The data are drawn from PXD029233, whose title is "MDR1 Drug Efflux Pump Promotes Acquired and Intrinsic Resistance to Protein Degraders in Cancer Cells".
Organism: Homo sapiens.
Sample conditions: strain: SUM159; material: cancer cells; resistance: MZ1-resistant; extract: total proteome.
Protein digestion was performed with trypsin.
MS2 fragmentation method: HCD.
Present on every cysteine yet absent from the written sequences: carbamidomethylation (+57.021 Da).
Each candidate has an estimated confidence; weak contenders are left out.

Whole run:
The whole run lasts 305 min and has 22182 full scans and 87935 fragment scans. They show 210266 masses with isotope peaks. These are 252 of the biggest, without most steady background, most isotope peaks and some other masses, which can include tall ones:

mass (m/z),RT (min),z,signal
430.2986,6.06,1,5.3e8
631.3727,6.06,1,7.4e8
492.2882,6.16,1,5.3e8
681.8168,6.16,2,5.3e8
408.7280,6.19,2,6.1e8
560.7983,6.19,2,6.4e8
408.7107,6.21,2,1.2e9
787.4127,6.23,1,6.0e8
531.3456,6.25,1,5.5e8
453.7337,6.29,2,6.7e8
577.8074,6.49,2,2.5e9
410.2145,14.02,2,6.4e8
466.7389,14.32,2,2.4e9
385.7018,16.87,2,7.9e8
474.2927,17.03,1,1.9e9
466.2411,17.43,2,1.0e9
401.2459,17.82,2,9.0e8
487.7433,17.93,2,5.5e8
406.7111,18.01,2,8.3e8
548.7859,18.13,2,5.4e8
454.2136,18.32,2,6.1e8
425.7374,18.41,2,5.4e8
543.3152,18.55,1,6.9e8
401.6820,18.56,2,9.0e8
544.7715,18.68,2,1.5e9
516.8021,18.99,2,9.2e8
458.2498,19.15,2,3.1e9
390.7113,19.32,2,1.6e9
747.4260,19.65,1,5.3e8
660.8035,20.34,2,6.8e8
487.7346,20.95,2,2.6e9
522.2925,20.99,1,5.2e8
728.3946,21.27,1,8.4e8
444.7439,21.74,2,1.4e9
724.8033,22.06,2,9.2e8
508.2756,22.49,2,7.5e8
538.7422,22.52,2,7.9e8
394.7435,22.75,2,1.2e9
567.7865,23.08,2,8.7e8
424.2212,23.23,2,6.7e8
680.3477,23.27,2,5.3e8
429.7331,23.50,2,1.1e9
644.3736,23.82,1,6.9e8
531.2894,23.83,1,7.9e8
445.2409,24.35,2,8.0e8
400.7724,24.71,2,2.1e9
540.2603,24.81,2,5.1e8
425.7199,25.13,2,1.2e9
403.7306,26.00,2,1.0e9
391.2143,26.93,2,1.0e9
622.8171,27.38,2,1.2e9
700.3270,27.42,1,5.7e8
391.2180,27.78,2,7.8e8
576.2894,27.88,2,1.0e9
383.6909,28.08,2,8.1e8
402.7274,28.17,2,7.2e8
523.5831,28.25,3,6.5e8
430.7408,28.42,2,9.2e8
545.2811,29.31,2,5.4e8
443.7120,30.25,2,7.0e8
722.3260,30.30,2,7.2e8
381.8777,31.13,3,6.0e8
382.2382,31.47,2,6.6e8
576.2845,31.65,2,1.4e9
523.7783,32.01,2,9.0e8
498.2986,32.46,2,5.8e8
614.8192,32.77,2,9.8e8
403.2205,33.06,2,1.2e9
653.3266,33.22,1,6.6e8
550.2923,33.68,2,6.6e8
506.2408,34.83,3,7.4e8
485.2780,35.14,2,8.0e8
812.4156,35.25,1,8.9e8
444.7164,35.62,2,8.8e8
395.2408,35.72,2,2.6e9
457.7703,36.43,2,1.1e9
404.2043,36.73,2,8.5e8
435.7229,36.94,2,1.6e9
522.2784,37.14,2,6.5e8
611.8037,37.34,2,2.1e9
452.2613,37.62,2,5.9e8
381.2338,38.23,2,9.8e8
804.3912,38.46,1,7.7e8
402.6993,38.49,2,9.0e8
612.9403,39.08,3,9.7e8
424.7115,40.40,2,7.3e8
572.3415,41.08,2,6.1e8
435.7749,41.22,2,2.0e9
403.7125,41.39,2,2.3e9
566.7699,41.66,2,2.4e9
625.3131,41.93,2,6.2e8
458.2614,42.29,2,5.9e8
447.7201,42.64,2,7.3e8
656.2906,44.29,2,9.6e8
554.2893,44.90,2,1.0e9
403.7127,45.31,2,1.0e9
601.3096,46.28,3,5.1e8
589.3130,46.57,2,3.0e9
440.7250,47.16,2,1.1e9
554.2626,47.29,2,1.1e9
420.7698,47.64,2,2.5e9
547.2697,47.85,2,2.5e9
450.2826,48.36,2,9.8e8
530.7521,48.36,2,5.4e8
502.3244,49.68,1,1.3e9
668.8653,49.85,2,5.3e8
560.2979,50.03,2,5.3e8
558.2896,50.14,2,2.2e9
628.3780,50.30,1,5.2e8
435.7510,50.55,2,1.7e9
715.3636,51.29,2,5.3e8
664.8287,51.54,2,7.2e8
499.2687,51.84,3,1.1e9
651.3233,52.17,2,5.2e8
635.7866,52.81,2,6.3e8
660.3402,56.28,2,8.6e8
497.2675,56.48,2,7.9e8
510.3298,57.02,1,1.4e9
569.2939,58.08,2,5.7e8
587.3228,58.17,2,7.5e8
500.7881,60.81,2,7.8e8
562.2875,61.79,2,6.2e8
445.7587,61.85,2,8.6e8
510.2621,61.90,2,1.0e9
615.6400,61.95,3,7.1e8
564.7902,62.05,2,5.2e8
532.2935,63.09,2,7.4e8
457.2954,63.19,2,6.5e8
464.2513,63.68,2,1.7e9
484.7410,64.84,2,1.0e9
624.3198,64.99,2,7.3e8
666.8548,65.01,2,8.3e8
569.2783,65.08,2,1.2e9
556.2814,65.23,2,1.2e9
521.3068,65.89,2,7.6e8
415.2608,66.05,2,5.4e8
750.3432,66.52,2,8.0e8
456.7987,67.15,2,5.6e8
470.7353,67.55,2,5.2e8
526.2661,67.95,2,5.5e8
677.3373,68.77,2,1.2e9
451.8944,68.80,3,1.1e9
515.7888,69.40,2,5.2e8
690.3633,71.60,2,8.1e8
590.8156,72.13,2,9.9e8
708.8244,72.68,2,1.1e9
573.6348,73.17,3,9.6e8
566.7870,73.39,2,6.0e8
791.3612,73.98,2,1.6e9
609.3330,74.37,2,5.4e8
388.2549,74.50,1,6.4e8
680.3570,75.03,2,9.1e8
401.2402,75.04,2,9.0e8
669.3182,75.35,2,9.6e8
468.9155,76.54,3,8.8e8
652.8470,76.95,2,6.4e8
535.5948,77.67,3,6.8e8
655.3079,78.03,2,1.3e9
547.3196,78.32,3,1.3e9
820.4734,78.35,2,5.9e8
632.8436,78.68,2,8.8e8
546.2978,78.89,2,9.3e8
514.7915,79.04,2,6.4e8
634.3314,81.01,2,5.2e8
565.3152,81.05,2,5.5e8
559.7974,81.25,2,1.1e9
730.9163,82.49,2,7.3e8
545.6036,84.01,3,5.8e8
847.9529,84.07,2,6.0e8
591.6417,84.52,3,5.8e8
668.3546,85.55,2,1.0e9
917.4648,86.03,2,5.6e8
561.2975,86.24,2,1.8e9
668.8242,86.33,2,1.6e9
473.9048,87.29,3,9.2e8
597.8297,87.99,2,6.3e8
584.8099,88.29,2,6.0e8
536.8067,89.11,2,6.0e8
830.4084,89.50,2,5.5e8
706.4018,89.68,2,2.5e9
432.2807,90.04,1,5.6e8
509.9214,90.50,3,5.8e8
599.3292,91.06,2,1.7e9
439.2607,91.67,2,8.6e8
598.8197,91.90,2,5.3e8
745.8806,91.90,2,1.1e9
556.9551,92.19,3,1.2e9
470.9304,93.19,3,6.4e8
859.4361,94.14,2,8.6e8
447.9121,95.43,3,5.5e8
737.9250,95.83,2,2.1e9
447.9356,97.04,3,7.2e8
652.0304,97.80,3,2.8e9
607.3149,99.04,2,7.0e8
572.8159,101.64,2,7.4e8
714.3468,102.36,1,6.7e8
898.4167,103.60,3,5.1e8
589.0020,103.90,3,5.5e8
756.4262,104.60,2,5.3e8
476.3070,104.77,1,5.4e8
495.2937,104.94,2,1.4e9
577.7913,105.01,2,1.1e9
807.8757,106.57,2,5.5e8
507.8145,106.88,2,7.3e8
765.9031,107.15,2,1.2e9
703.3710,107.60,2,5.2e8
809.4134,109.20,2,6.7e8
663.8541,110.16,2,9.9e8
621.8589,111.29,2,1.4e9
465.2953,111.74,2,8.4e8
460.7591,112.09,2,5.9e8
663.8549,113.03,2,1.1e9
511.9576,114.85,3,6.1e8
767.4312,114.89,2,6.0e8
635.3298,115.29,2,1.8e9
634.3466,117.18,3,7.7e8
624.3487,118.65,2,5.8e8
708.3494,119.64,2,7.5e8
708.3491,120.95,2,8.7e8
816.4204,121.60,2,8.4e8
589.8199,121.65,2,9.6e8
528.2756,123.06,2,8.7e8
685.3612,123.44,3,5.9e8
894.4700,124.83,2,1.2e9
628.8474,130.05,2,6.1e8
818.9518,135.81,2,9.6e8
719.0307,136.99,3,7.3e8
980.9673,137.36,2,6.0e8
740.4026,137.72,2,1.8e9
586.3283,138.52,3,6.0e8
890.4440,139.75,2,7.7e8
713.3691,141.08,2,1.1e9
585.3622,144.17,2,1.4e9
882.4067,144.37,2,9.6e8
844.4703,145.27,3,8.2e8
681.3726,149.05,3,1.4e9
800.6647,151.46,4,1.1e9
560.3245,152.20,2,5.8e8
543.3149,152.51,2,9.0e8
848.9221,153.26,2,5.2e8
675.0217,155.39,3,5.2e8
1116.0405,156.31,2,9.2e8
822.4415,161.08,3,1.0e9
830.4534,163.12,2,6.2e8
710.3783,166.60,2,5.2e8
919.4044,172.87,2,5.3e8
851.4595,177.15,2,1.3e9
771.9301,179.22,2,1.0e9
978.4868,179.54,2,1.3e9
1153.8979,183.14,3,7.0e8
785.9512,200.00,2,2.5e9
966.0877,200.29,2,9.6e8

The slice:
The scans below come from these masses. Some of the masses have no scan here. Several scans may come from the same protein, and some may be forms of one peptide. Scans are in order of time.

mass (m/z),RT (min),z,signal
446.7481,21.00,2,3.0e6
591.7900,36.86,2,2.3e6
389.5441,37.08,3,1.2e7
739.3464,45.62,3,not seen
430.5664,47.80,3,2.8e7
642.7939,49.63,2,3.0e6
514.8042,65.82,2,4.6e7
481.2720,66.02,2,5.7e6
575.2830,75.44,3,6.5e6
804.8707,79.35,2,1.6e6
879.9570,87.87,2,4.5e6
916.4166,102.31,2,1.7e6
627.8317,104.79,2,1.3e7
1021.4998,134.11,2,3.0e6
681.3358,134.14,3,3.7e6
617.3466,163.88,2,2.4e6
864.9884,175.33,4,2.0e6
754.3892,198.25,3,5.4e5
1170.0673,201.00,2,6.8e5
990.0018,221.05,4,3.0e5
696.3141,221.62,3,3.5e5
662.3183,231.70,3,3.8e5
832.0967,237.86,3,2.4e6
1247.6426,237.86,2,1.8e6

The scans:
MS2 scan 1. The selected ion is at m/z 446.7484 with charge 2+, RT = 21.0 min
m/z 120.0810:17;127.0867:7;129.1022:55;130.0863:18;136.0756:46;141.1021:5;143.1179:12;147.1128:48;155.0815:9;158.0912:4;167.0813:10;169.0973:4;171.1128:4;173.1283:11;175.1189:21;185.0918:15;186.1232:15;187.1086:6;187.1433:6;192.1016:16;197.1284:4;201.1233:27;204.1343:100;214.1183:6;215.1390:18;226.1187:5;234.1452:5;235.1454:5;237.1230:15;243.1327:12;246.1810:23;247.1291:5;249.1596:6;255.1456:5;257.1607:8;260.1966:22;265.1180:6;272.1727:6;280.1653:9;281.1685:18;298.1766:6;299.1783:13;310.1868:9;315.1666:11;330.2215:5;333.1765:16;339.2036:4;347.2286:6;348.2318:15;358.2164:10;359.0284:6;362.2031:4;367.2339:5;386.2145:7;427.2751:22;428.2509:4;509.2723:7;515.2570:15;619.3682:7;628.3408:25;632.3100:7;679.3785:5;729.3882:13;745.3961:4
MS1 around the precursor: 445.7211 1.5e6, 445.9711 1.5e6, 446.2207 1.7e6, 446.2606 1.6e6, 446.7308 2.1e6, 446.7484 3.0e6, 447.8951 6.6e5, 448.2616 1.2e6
Interpretation: VNAVFSQK
Posterior probability: 90%
Runners-up: none found
Marked peaks: imm. F 120.0810, y1-H2O 129.1022, y1-NH3 130.0863, y1 147.1128, a2 186.1232, b2 214.1183, a3 257.1607, y3 362.2031, y4 509.2723, y6 679.3785

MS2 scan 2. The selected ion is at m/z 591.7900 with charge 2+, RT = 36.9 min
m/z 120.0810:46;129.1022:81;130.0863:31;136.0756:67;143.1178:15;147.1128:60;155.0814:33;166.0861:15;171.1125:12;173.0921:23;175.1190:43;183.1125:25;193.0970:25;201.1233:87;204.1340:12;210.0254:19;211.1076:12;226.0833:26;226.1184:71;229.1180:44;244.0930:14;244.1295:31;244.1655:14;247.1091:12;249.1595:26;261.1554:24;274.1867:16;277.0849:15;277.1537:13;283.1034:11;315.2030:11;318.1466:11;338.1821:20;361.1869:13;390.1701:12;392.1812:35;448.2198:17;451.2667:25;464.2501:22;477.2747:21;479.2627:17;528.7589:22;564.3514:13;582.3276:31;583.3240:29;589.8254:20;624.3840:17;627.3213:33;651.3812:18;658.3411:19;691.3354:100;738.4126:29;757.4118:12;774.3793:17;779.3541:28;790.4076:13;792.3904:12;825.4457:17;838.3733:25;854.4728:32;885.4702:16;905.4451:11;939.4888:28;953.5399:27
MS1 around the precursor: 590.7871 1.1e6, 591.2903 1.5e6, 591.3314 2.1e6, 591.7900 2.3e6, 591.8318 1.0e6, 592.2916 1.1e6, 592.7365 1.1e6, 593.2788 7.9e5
Interpretation: ENGGSSSILYR
Posterior probability: 99%
Runners-up: none found
Marked peaks: imm. Y 136.0756, y1 175.1190, b2-H2O 226.0833, b2 244.0930, b3-H2O 283.1034, y2 338.1821, y3 451.2667, y4 564.3514, y5 651.3812, y6 738.4126, y7 825.4457, y9 939.4888

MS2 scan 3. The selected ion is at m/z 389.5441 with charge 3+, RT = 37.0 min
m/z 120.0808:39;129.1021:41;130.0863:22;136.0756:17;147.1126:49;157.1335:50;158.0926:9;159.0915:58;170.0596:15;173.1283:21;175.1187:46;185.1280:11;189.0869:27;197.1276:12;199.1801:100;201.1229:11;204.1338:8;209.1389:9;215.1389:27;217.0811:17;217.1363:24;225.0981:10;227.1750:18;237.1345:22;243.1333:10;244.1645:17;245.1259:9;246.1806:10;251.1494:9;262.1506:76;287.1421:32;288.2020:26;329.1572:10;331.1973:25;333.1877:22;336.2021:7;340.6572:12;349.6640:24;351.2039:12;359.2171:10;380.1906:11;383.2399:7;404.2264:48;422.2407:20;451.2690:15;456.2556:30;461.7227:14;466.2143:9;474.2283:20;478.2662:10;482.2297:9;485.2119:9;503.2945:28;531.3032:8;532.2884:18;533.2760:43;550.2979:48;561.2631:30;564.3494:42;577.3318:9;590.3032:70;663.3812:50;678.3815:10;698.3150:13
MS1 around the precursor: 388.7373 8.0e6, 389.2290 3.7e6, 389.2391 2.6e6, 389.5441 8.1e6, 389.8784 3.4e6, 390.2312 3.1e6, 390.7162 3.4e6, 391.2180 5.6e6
Interpretation: LIELHSPDSR
Posterior probability: 99%
Runners-up: none found
Marked peaks: y1-NH3 158.0926, y1 175.1187, a2 199.1801, b2 227.1750, y2-NH3 245.1259, y2 262.1506, y6-H2O²⁺ 340.6572, y6²⁺ 349.6640, int(ELH) 380.1906, y8-H2O²⁺ 461.7227, y4 474.2283, y5 561.2631, y6 698.3150
Likely also present: ILQAGFK, charge 2, m/z 388.74; its peaks: y1 147.1126, y3 351.2039, y4 422.2407, y5 550.2979, y6 663.3812

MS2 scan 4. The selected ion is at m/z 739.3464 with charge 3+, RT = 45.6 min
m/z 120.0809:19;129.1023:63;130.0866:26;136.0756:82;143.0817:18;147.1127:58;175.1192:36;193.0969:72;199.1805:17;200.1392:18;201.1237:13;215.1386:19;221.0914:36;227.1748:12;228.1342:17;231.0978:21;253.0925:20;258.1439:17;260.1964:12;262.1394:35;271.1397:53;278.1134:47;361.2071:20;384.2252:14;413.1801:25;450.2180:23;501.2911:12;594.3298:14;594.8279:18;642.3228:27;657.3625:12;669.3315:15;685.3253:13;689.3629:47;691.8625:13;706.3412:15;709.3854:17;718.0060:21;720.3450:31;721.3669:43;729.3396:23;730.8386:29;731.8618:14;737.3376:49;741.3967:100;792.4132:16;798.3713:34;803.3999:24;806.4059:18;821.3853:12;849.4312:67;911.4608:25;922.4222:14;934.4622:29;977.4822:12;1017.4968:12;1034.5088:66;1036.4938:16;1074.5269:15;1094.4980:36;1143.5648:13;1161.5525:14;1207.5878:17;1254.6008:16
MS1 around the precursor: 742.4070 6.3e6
Interpretation: LLM[Oxidation]HLEEM[Oxidation]QHTISTDEEK
Posterior probability: 90%
Runners-up: none found
Marked peaks: y1-H2O 129.1023, y1-NH3 130.0866, y1 147.1127, a2 199.1805, b2 227.1748, y2-H2O 258.1439, precursor-CH4SO³⁺ 718.0060, b13²⁺ 798.3713, y7 821.3853, y8 922.4222

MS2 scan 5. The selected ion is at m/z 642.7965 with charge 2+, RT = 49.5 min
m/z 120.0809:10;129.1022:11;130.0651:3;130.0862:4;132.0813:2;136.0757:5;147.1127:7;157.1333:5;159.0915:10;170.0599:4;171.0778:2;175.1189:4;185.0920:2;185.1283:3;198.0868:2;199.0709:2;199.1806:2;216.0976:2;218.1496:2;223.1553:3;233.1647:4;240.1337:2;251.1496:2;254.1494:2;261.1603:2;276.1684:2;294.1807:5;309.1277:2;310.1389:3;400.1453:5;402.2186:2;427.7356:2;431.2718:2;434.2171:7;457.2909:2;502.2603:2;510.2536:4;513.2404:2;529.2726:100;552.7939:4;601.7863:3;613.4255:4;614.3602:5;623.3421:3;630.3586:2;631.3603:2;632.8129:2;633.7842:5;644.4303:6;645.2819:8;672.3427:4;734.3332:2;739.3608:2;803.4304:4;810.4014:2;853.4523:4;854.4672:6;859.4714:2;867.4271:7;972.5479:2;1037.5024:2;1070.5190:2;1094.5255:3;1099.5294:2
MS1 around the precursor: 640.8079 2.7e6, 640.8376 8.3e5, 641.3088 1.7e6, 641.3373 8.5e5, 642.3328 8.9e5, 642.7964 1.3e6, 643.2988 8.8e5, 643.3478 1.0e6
Interpretation: QSSDPM[Oxidation]LSEFK
Posterior probability: 99%
Runners-up: none found
Marked peaks: imm. F 120.0809, y1-H2O 129.1022, y1-NH3 130.0862, y1 147.1127, b2-H2O 198.0868, b2-NH3 199.0709, b2 216.0976, y2-H2O 276.1684, y2 294.1807, b4-H2O 400.1453, y7-CH4SO²⁺ 402.2186, y7²⁺ 434.2171, y4 510.2536, y5 623.3421, precursor-H2O²⁺ 633.7842, y7-CH4SO 803.4304, y7 867.4271

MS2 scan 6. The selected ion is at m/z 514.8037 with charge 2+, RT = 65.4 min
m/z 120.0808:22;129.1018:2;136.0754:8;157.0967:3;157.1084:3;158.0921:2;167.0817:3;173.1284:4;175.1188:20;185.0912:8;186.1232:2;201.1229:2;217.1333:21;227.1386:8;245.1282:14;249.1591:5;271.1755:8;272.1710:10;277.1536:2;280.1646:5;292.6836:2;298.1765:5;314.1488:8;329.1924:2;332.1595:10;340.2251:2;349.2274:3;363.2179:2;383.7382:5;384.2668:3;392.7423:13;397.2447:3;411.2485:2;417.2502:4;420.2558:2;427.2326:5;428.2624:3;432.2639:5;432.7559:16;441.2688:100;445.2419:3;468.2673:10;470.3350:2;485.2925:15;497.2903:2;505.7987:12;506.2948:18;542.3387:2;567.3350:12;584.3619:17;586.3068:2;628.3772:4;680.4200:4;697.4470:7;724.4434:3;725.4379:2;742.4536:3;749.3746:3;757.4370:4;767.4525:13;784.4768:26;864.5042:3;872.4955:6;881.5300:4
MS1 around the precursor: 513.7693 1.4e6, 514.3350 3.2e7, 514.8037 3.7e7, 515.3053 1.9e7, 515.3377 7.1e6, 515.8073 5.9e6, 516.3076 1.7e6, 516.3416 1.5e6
Interpretation: RIEVARER
Posterior probability: 65%
Runners-up: RARVELER, probability 10%
Marked peaks (first sequence): y1-H2O 157.1084, y1-NH3 158.0921, y1 175.1188, b6²⁺ 363.2179, precursor-H2O²⁺ 505.7987, precursor-NH3²⁺ 506.2948, a6 697.4470, b6 725.4379, y7 872.4955

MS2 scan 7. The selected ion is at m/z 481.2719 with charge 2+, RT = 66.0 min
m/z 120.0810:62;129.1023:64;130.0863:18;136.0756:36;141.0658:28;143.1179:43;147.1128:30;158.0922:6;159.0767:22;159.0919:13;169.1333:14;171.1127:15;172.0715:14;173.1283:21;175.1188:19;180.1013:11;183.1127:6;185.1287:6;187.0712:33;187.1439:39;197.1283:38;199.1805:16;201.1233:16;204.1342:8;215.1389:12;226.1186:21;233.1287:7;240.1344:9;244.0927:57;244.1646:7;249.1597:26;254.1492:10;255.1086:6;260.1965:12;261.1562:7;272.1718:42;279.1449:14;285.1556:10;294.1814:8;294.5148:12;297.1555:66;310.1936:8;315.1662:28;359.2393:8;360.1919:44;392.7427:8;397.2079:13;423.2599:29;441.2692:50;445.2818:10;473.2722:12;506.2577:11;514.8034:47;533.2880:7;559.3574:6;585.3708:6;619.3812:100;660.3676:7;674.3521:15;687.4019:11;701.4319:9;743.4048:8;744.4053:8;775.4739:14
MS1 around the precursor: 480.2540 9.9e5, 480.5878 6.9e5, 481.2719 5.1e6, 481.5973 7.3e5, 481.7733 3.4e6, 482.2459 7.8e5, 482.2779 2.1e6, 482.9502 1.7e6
Interpretation: ADGVPVYLK
Posterior probability: 99%
Runners-up: none found
Marked peaks: y1-H2O 129.1023, y1-NH3 130.0863, imm. Y 136.0756, y1 147.1128, a2 159.0767, b2 187.0712, b3 244.0927, int(GVP) 254.1492, y2 260.1965, y5²⁺ 310.1936, int(PVY) 360.1919, y3 423.2599, int(PVYL) 473.2722, y5 619.3812, y7 775.4739

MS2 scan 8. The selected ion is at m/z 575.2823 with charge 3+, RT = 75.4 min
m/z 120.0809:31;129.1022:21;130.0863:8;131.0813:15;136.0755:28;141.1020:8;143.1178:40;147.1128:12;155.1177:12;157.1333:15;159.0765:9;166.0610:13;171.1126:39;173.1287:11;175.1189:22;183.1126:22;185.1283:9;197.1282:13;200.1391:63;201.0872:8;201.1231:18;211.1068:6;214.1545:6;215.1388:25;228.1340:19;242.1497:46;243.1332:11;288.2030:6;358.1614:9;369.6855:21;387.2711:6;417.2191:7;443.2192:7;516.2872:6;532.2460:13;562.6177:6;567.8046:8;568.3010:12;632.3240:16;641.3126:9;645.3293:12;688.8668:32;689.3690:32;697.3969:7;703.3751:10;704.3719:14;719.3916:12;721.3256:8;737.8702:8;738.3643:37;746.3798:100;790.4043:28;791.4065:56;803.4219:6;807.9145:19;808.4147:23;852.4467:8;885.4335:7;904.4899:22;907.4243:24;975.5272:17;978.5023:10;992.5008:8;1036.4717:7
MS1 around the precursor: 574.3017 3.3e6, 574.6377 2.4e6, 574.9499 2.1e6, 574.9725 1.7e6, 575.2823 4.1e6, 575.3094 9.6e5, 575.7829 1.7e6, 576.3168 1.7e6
Interpretation: unassigned

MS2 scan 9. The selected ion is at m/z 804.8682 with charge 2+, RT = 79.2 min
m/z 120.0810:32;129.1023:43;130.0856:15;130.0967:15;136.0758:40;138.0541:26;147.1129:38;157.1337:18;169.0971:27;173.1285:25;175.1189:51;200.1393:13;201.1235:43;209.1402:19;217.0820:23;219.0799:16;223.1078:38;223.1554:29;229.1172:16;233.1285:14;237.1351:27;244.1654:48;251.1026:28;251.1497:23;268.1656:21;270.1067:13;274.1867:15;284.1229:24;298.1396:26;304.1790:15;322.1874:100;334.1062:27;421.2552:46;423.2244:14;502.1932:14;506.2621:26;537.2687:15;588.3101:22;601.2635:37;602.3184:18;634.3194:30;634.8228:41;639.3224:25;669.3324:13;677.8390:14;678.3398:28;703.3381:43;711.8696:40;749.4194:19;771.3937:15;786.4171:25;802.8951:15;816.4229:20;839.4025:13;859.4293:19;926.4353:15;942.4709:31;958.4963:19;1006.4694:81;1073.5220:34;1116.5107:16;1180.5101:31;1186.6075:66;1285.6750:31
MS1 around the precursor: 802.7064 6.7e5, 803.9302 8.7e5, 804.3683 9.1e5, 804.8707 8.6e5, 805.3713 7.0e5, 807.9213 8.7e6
Interpretation: EVSLGCM[Oxidation]LN[Deamidated]GQEVR
Posterior probability: 90%
Runners-up: none found
Marked peaks: y1 175.1189, a2 201.1235, b2 229.1172, y2 274.1867, b3-H2O 298.1396, y5 588.3101, y6 703.3381, y7 816.4229, y10-CH4SO 1116.5107, y10 1180.5101

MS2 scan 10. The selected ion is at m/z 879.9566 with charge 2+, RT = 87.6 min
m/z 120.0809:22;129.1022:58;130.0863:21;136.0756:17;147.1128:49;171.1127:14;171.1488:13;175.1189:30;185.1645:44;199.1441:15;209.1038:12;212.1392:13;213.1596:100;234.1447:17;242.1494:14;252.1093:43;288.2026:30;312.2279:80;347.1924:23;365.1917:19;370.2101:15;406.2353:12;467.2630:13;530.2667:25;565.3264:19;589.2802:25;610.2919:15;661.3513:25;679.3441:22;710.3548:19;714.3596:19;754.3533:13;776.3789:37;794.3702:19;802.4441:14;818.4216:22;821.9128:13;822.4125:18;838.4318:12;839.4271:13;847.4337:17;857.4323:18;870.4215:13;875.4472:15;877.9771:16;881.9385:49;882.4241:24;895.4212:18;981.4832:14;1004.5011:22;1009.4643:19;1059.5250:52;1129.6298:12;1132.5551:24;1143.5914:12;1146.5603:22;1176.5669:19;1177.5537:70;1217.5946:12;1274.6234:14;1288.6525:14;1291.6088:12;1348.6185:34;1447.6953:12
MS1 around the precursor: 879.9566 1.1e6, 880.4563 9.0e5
Interpretation: VAAATAAAGAGPAM[Oxidation]AVWTR
Posterior probability: 90%
Runners-up: none found
Marked peaks: b2 171.1127, y1 175.1189, b3 242.1494, b6-H2O 467.2630, y9 1004.5011, y11 1132.5551, y13 1274.6234
Likely also present: M[Oxidation]KPPAACAGDM[Oxidation]ADAASPCSVVNDLR, charge 3, m/z 879.39; its peaks: y2 288.2026, y7 802.4441, y9 1059.5250, y10 1146.5603, y11 1217.5946

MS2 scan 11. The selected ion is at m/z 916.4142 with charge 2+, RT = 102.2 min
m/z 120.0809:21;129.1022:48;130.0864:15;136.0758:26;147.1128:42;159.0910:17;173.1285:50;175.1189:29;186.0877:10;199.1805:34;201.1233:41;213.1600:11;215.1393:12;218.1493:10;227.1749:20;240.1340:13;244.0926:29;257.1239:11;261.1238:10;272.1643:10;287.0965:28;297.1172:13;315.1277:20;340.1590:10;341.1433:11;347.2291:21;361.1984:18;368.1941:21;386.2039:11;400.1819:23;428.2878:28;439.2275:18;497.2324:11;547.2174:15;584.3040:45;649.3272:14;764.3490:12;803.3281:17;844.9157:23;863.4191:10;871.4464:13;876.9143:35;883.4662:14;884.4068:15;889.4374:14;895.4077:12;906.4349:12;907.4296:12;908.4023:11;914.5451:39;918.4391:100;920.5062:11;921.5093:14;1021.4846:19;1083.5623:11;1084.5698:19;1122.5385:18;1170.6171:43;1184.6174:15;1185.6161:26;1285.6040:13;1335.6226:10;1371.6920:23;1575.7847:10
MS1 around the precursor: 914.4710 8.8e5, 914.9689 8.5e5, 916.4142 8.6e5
Interpretation: [Carbamyl]-GADIM[Oxidation]YTGTVDCWRK
Posterior probability: 85%
Runners-up: none found
Marked peaks: y1-H2O 129.1022, y1-NH3 130.0864, imm. Y 136.0758, y1 147.1128, imm. W 159.0910, b3 287.0965, b4 400.1819, b5 547.2174, y4 649.3272, y5 764.3490, y6 863.4191, precursor-CH4SO²⁺ 884.4068, y8 1021.4846, y9 1122.5385, y10 1285.6040

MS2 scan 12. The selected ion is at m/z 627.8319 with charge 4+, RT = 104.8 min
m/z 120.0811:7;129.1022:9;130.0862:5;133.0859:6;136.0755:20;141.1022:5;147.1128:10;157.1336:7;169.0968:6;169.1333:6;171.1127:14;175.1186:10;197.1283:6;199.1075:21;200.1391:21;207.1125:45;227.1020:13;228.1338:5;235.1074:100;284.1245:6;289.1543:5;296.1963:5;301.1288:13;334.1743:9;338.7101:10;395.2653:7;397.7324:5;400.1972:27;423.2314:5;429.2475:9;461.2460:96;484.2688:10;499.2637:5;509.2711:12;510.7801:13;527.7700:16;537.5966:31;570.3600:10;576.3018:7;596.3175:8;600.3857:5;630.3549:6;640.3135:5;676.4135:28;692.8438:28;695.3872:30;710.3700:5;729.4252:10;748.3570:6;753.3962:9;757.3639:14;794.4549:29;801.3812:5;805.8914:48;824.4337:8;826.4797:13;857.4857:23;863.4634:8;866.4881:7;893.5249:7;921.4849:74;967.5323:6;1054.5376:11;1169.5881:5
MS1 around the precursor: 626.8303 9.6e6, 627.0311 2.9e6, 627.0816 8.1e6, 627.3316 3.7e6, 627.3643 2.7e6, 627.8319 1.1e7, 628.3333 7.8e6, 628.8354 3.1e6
Interpretation: no reliable match

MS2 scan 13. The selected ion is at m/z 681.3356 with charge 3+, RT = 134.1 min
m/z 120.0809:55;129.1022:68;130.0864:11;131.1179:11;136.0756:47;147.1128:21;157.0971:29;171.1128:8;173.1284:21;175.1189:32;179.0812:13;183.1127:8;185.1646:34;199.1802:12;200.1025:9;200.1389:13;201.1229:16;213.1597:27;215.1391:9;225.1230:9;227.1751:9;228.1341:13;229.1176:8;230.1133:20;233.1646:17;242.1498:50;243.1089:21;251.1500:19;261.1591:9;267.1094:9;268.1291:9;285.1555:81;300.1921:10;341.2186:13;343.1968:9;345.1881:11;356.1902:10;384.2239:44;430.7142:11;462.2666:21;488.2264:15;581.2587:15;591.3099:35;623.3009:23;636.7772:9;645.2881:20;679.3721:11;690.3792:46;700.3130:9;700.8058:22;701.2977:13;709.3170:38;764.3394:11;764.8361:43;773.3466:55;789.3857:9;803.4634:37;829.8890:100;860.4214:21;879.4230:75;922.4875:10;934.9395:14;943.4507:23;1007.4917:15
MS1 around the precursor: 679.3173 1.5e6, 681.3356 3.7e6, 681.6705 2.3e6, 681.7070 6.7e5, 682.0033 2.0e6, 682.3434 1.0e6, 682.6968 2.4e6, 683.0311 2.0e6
Interpretation: [Carbamyl]-IQVLQQQADDAEERAER
Posterior probability: 85%
Runners-up: none found
Marked peaks: a1 129.1022, b1 157.0971, y1 175.1189, int(VL-CO) 185.1646, int(QA) 200.1025, int(QV-CO) 200.1389, int(VL) 213.1597, int(QV) 228.1341, int(LQ) 242.1498, b2-NH3 268.1291, b2 285.1555, int(QVL) 341.2186, b3 384.2239, y7²⁺ 430.7142, y8²⁺ 488.2264, y10²⁺ 581.2587, y11-NH3²⁺ 636.7772, y11²⁺ 645.2881, y12-H2O²⁺ 700.3130, y12-NH3²⁺ 700.8058, y12²⁺ 709.3170, y13-H2O²⁺ 764.3394, y13-NH3²⁺ 764.8361, y13²⁺ 773.3466, y6 789.3857, y14²⁺ 829.8890, y7 860.4214, y15²⁺ 879.4230, y16-NH3²⁺ 934.9395, y16²⁺ 943.4507

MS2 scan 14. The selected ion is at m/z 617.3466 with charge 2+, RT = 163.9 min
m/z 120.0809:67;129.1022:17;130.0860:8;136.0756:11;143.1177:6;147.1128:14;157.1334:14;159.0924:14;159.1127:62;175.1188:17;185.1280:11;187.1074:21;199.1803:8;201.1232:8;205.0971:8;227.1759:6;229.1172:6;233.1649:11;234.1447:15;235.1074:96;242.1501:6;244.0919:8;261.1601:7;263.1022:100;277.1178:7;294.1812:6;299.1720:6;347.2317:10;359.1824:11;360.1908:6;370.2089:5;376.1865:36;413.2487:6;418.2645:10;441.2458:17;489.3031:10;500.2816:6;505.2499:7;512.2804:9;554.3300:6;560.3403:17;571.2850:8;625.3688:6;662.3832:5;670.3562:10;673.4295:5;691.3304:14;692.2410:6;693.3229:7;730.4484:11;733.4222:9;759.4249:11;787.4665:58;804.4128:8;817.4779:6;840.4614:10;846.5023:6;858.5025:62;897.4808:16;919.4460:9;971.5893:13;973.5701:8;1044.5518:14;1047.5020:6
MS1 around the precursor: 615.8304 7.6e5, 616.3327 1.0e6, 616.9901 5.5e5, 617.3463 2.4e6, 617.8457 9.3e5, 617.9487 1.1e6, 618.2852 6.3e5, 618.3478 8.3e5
Interpretation: DFLAGGIAAAISK
Posterior probability: 99%
Runners-up: none found
Marked peaks: imm. F 120.0809, y1-H2O 129.1022, y1-NH3 130.0860, y1 147.1128, int(LA-CO) 157.1334, int(LA) 185.1280, int(IS) 201.1232, int(FL-CO) 233.1649, y2 234.1447, a2 235.1074, int(LAG) 242.1501, int(FL) 261.1601, b2 263.1022, int(LAGG) 299.1720, y3 347.2317, b3 376.1865, y4 418.2645, y5 489.3031, y6 560.3403, y7 673.4295, y8 730.4484, y9 787.4665, y10 858.5025, y11 971.5893

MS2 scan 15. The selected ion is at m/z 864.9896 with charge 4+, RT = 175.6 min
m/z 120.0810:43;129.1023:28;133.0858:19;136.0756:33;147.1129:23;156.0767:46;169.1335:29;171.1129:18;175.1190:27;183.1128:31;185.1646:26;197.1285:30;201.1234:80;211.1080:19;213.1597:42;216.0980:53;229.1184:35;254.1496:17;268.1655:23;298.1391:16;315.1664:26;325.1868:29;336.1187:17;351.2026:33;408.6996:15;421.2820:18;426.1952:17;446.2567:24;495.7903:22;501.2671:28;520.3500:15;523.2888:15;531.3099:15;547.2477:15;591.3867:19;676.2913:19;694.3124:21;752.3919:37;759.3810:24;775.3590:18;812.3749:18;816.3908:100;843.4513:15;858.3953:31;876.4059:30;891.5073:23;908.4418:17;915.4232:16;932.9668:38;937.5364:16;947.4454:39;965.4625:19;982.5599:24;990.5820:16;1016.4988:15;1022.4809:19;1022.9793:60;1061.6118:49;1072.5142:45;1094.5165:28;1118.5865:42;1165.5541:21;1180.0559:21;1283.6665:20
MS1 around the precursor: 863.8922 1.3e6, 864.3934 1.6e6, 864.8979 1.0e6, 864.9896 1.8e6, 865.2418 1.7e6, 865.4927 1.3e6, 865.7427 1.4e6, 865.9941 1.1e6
Interpretation: EPVRAPAVAVAPTPVQPPIIVAPVATVPAM[Oxidation]PQEK
Posterior probability: 90%
Runners-up: none found
Marked peaks: y1-H2O 129.1023, y1 147.1129, int(PAV) 268.1655, int(PVQ) 325.1868, y7²⁺ 408.6996, int(PPII) 421.2820, b9²⁺ 446.2567, b10²⁺ 495.7903, y4 501.2671, int(PPIIV) 520.3500, int(PTPVQ) 523.2888, b11²⁺ 531.3099, int(PPIIVA) 591.3867, y7-CH4SO 752.3919, y7 816.3908, b9 891.5073, b10 990.5820, b11 1061.6118, y12 1283.6665

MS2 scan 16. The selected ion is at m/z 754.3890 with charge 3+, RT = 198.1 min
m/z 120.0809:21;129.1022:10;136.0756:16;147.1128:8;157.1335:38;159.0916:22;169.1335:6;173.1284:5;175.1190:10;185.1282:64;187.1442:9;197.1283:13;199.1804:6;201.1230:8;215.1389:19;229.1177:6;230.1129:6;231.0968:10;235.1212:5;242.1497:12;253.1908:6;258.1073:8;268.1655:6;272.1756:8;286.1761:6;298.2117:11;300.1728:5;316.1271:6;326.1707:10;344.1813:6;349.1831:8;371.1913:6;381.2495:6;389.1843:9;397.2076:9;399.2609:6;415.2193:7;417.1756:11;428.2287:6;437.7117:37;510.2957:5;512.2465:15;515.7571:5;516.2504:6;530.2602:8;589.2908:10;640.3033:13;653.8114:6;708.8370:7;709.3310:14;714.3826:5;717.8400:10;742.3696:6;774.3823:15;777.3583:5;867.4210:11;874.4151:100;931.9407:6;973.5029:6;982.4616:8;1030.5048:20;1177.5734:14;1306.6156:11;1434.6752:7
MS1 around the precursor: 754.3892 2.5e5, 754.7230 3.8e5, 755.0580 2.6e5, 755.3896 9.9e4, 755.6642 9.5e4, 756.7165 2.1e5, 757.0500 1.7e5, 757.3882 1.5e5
Interpretation: LALTEWLQEFGVPHQYSSR
Posterior probability: 90%
Runners-up: none found
Marked peaks: imm. F 120.0809, imm. Y 136.0756, a2 157.1335, imm. W 159.0916, int(VP-CO) 169.1335, y1 175.1190, b2 185.1282, int(LT-CO) 187.1442, int(VP) 197.1283, int(LT) 215.1389, int(QE-CO) 230.1129, int(TE) 231.0968, int(LQ) 242.1497, int(QE) 258.1073, int(ALT-H2O) 268.1655, int(WL-CO) 272.1756, int(ALT) 286.1761, b3 298.2117, int(WL) 300.1728, int(EW) 316.1271, int(LTE-H2O) 326.1707, int(LTE) 344.1813, y3 349.1831, int(LQE) 371.1913, b4-H2O 381.2495, y6²⁺ 389.1843, b4 399.2609, int(ALTE) 415.2193, int(TEW) 417.1756, int(WLQ) 428.2287, y7²⁺ 437.7117, b5-H2O 510.2957, y4 512.2465, y9²⁺ 515.7571, int(LTEW) 530.2602, y10²⁺ 589.2908, y5 640.3033, y11²⁺ 653.8114, y12-H2O²⁺ 708.8370, y12-NH3²⁺ 709.3310, b6 714.3826, y12²⁺ 717.8400, y13²⁺ 774.3823, y6 777.3583, y14²⁺ 867.4210, y7 874.4151, y15²⁺ 931.9407, y16²⁺ 982.4616, y9 1030.5048, y10 1177.5734, y11 1306.6156, y12 1434.6752

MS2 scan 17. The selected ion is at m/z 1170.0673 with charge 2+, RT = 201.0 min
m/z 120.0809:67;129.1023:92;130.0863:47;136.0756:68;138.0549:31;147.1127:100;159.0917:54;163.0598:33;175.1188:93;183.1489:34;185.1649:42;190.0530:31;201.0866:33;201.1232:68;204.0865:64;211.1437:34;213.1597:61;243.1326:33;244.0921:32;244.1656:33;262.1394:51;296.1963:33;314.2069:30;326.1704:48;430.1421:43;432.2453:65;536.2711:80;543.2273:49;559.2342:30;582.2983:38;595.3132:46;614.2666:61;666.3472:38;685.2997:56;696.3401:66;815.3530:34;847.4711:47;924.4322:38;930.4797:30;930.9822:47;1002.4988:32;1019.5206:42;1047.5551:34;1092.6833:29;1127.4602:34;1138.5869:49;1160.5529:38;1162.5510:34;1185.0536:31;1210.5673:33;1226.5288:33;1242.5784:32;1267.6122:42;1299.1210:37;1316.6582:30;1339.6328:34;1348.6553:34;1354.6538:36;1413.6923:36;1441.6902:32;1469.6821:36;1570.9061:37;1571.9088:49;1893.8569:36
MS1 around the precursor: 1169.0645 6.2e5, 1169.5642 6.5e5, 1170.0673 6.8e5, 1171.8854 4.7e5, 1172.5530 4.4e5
Interpretation: QN[Deamidated]GIGINPYCALIEEAYGLDK
Posterior probability: 70%
Runners-up: none found
Marked peaks: y1-H2O 129.1023, y1-NH3 130.0863, imm. Y 136.0756, y1 147.1127, b2 244.0921, y2 262.1394, y4 432.2453, y5 595.3132, y6 666.3472, y8 924.4322

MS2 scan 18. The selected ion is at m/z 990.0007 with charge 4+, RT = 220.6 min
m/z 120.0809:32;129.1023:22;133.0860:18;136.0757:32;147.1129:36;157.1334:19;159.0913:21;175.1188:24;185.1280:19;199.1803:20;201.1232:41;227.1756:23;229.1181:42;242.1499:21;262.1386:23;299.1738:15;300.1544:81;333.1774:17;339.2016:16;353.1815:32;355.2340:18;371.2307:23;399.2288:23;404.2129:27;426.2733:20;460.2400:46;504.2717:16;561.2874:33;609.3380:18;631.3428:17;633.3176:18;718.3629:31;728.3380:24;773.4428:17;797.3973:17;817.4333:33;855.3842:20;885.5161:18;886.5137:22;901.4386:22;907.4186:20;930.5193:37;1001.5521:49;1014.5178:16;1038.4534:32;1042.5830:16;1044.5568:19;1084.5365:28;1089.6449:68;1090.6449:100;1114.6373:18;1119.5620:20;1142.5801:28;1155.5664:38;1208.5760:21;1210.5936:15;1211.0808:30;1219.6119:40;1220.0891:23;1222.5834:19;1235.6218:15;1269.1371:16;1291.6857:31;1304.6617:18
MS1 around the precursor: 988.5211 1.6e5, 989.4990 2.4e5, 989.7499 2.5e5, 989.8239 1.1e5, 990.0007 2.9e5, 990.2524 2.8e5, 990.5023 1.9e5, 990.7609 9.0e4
Interpretation: AIDVPGQVQVYELQPSNLEADQPLQAIMEM[Oxidation]GAVAADK as its M+2 isotope
Posterior probability: 60%
Runners-up: AIDVPGQVQVYELQPSN[Deamidated]LEADQPLQAIMEM[Oxidation]GAVAADK as its M+1 isotope, probability 15%
Marked peaks (first sequence): y1-H2O 129.1023, imm. Y 136.0757, y1 147.1129, a2 157.1334, b2 185.1280, int(AVA) 242.1499, y2 262.1386, int(GAVA) 299.1738, b3 300.1544, y3 333.1774, int(LQP) 339.2016, a4 371.2307, b4 399.2288, y4 404.2129, int(LQAI) 426.2733, int(PGQVQV) 609.3380, y7 631.3428, y9 907.4186, y10 1038.4534, y12 1222.5834

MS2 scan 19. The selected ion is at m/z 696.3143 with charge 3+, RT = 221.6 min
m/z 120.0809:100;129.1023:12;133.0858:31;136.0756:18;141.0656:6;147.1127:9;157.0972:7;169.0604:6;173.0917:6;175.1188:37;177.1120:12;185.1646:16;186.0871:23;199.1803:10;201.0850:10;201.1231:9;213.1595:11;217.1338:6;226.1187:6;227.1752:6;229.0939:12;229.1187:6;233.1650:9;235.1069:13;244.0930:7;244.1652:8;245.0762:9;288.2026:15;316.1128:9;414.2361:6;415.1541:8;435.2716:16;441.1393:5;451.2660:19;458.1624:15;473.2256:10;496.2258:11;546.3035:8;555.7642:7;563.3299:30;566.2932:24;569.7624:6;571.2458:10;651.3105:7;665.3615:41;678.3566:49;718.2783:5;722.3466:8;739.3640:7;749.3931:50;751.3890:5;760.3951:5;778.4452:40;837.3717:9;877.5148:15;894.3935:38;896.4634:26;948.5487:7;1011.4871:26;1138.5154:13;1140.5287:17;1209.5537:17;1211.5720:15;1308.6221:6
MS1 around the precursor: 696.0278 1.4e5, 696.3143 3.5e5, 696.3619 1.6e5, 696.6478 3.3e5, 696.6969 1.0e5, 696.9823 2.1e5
Interpretation: [Carbamyl]-GQNDLM[Oxidation]GTAEDFADQFLR
Posterior probability: 35%
Runners-up: none found
Marked peaks: imm. F 120.0809, int(TA) 173.0917, y1 175.1188, int(AE) 201.0850, int(DL-CO) 201.1231, b2 229.0939, int(DL) 229.1187, int(DQ) 244.0930, int(ED) 245.0762, y2 288.2026, int(AED) 316.1128, y3 435.2716, b4-NH3 441.1393, b4 458.1624, y4-NH3 546.3035, y4 563.3299, b5 571.2458, y5 678.3566, b6 718.2783, y6 749.3931, y7 896.4634, y8 1011.4871, y9 1140.5287, y10 1211.5720

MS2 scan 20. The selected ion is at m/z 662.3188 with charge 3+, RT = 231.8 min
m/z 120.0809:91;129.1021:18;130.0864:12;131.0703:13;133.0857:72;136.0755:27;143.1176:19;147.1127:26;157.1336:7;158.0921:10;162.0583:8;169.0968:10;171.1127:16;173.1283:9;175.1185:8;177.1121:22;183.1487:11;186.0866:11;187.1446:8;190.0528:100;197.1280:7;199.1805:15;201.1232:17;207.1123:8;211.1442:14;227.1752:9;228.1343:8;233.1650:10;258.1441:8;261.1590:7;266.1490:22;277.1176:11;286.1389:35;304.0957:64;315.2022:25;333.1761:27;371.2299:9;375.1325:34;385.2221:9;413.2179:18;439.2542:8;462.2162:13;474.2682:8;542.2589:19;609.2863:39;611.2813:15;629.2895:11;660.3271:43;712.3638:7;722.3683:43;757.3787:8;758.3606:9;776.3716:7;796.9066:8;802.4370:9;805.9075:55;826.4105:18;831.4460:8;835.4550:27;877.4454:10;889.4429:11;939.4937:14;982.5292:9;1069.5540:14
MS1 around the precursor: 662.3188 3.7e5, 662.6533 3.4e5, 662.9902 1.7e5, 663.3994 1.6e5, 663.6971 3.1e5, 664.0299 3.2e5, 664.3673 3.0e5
Interpretation: [Acetyl]-M[Oxidation]NAPPAFESFLLFEGEK
Posterior probability: 99%
Runners-up: none found
Marked peaks: imm. F 120.0809, y1-H2O 129.1021, y1-NH3 130.0864, y1 147.1127, int(NA-CO) 158.0921, a1 162.0583, int(AP) 169.0968, int(NA) 186.0866, b1 190.0528, int(LL-CO) 199.1805, int(LL) 227.1752, int(FL-CO) 233.1650, y2-H2O 258.1441, int(FL) 261.1590, int(APP) 266.1490, int(FE) 277.1176, b2 304.0957, y3 333.1761, b3 375.1325, int(PPAF) 413.2179, y4 462.2162, int(PPAFE) 542.2589, y5 609.2863, int(PPAFES) 629.2895, y6 722.3683, y13²⁺ 757.3787, y14-H2O²⁺ 796.9066, y14²⁺ 805.9075, y7 835.4550, y16-H2O²⁺ 889.4429, y8 982.5292, y9 1069.5540

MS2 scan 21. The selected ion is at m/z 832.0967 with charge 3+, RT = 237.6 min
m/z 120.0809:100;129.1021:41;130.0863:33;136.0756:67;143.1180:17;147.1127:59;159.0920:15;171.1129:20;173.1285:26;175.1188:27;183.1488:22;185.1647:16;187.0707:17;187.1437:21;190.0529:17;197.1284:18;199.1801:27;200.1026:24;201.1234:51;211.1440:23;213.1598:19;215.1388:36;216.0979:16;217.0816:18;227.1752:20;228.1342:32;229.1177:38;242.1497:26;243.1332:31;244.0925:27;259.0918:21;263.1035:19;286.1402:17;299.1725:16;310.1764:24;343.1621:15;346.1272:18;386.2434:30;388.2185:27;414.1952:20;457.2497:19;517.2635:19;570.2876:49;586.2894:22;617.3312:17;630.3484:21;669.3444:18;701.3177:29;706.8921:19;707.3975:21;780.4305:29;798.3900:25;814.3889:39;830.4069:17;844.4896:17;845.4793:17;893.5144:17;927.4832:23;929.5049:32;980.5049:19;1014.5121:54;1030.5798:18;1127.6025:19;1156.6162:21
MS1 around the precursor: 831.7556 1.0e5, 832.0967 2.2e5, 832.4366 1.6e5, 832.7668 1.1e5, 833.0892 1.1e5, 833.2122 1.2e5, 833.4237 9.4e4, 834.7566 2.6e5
Interpretation: QGLN[Deamidated]GVPILSEEELSLLDEFYK
Posterior probability: 98%
Runners-up: none found
Marked peaks: imm. F 120.0809, y1-H2O 129.1021, y1-NH3 130.0863, imm. Y 136.0756, y1 147.1127, int(GLN[Deamidated]) 286.1402, b3 299.1725, y2 310.1764, int(GLN[Deamidated]G) 343.1621, int(SEE) 346.1272, b4 414.1952, y3 457.2497, b6 570.2876, y4 586.2894, int(PILSEE) 669.3444, y5 701.3177, b8 780.4305, y6 814.3889, b9 893.5144, y7 927.4832, y8 1014.5121, y9 1127.6025

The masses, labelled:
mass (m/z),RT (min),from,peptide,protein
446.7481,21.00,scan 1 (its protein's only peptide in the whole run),VNAVFSQK,MDFIC (rests on one peptide)
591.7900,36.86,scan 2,ENGGSSSILYR,SNTB2
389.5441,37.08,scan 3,LIELHSPDSR,SNTB2
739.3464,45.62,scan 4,LLM[Oxidation]HLEEM[Oxidation]QHTISTDEEK,ARHGEF1
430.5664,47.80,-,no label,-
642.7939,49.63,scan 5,QSSDPM[Oxidation]LSEFK,ARHGEF1
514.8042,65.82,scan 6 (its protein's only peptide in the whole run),RIEVARER (uncertain),"GRIN3B, if the peptide is right (rests on one peptide)"
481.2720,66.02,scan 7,ADGVPVYLK,COX7A2L
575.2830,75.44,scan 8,no label,-
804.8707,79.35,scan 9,EVSLGCM[Oxidation]LN[Deamidated]GQEVR,SNTB2
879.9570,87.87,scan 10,VAAATAAAGAGPAM[Oxidation]AVWTR,SNTB2
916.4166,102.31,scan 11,[Carbamyl]-GADIM[Oxidation]YTGTVDCWRK,SLC25A6 (or a close relative)
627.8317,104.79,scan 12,no label,-
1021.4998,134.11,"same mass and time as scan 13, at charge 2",[Carbamyl]-IQVLQQQADDAEERAER,TPM3 (or a close relative)
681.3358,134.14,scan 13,[Carbamyl]-IQVLQQQADDAEERAER,TPM3 (or a close relative)
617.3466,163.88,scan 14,DFLAGGIAAAISK,SLC25A6
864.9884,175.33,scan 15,EPVRAPAVAVAPTPVQPPIIVAPVATVPAM[Oxidation]PQEK,RRBP1
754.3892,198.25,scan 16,LALTEWLQEFGVPHQYSSR,OGA
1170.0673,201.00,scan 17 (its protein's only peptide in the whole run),QN[Deamidated]GIGINPYCALIEEAYGLDK (uncertain),"KPNA5, if the peptide is right (rests on one peptide)"
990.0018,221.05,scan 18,AIDVPGQVQVYELQPSNLEADQPLQAIMEM[Oxidation]GAVAADK as its M+2 isotope (uncertain),"BAG3, if the peptide is right"
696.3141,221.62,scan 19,[Carbamyl]-GQNDLM[Oxidation]GTAEDFADQFLR (only a guess),"SURF4, if the peptide is right"
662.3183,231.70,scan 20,[Acetyl]-M[Oxidation]NAPPAFESFLLFEGEK,POLR2J3 (or a close relative)
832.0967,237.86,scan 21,QGLN[Deamidated]GVPILSEEELSLLDEFYK,CAPRIN1
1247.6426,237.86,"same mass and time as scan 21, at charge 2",QGLN[Deamidated]GVPILSEEELSLLDEFYK,CAPRIN1

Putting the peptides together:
- Scans 2, 3, 9 and 10: 4 peptides of Beta-2-syntrophin (SNTB2, Q13425). These scans cover residues 3-21, 266-275, 445-458 and 472-482 of its 540 residues.
- Scans 4 and 5: 2 peptides of Rho guanine nucleotide exchange factor 1 (ARHGEF1, Q92888). These scans cover residues 197-214 and 629-639 of its 912 residues.
- Scans 11 and 14: 2 peptides of ADP/ATP translocase 3 (SLC25A6, P12236). These scans cover residues 11-23 and 246-260 of its 298 residues. 1 of the peptides could also come from a close relative.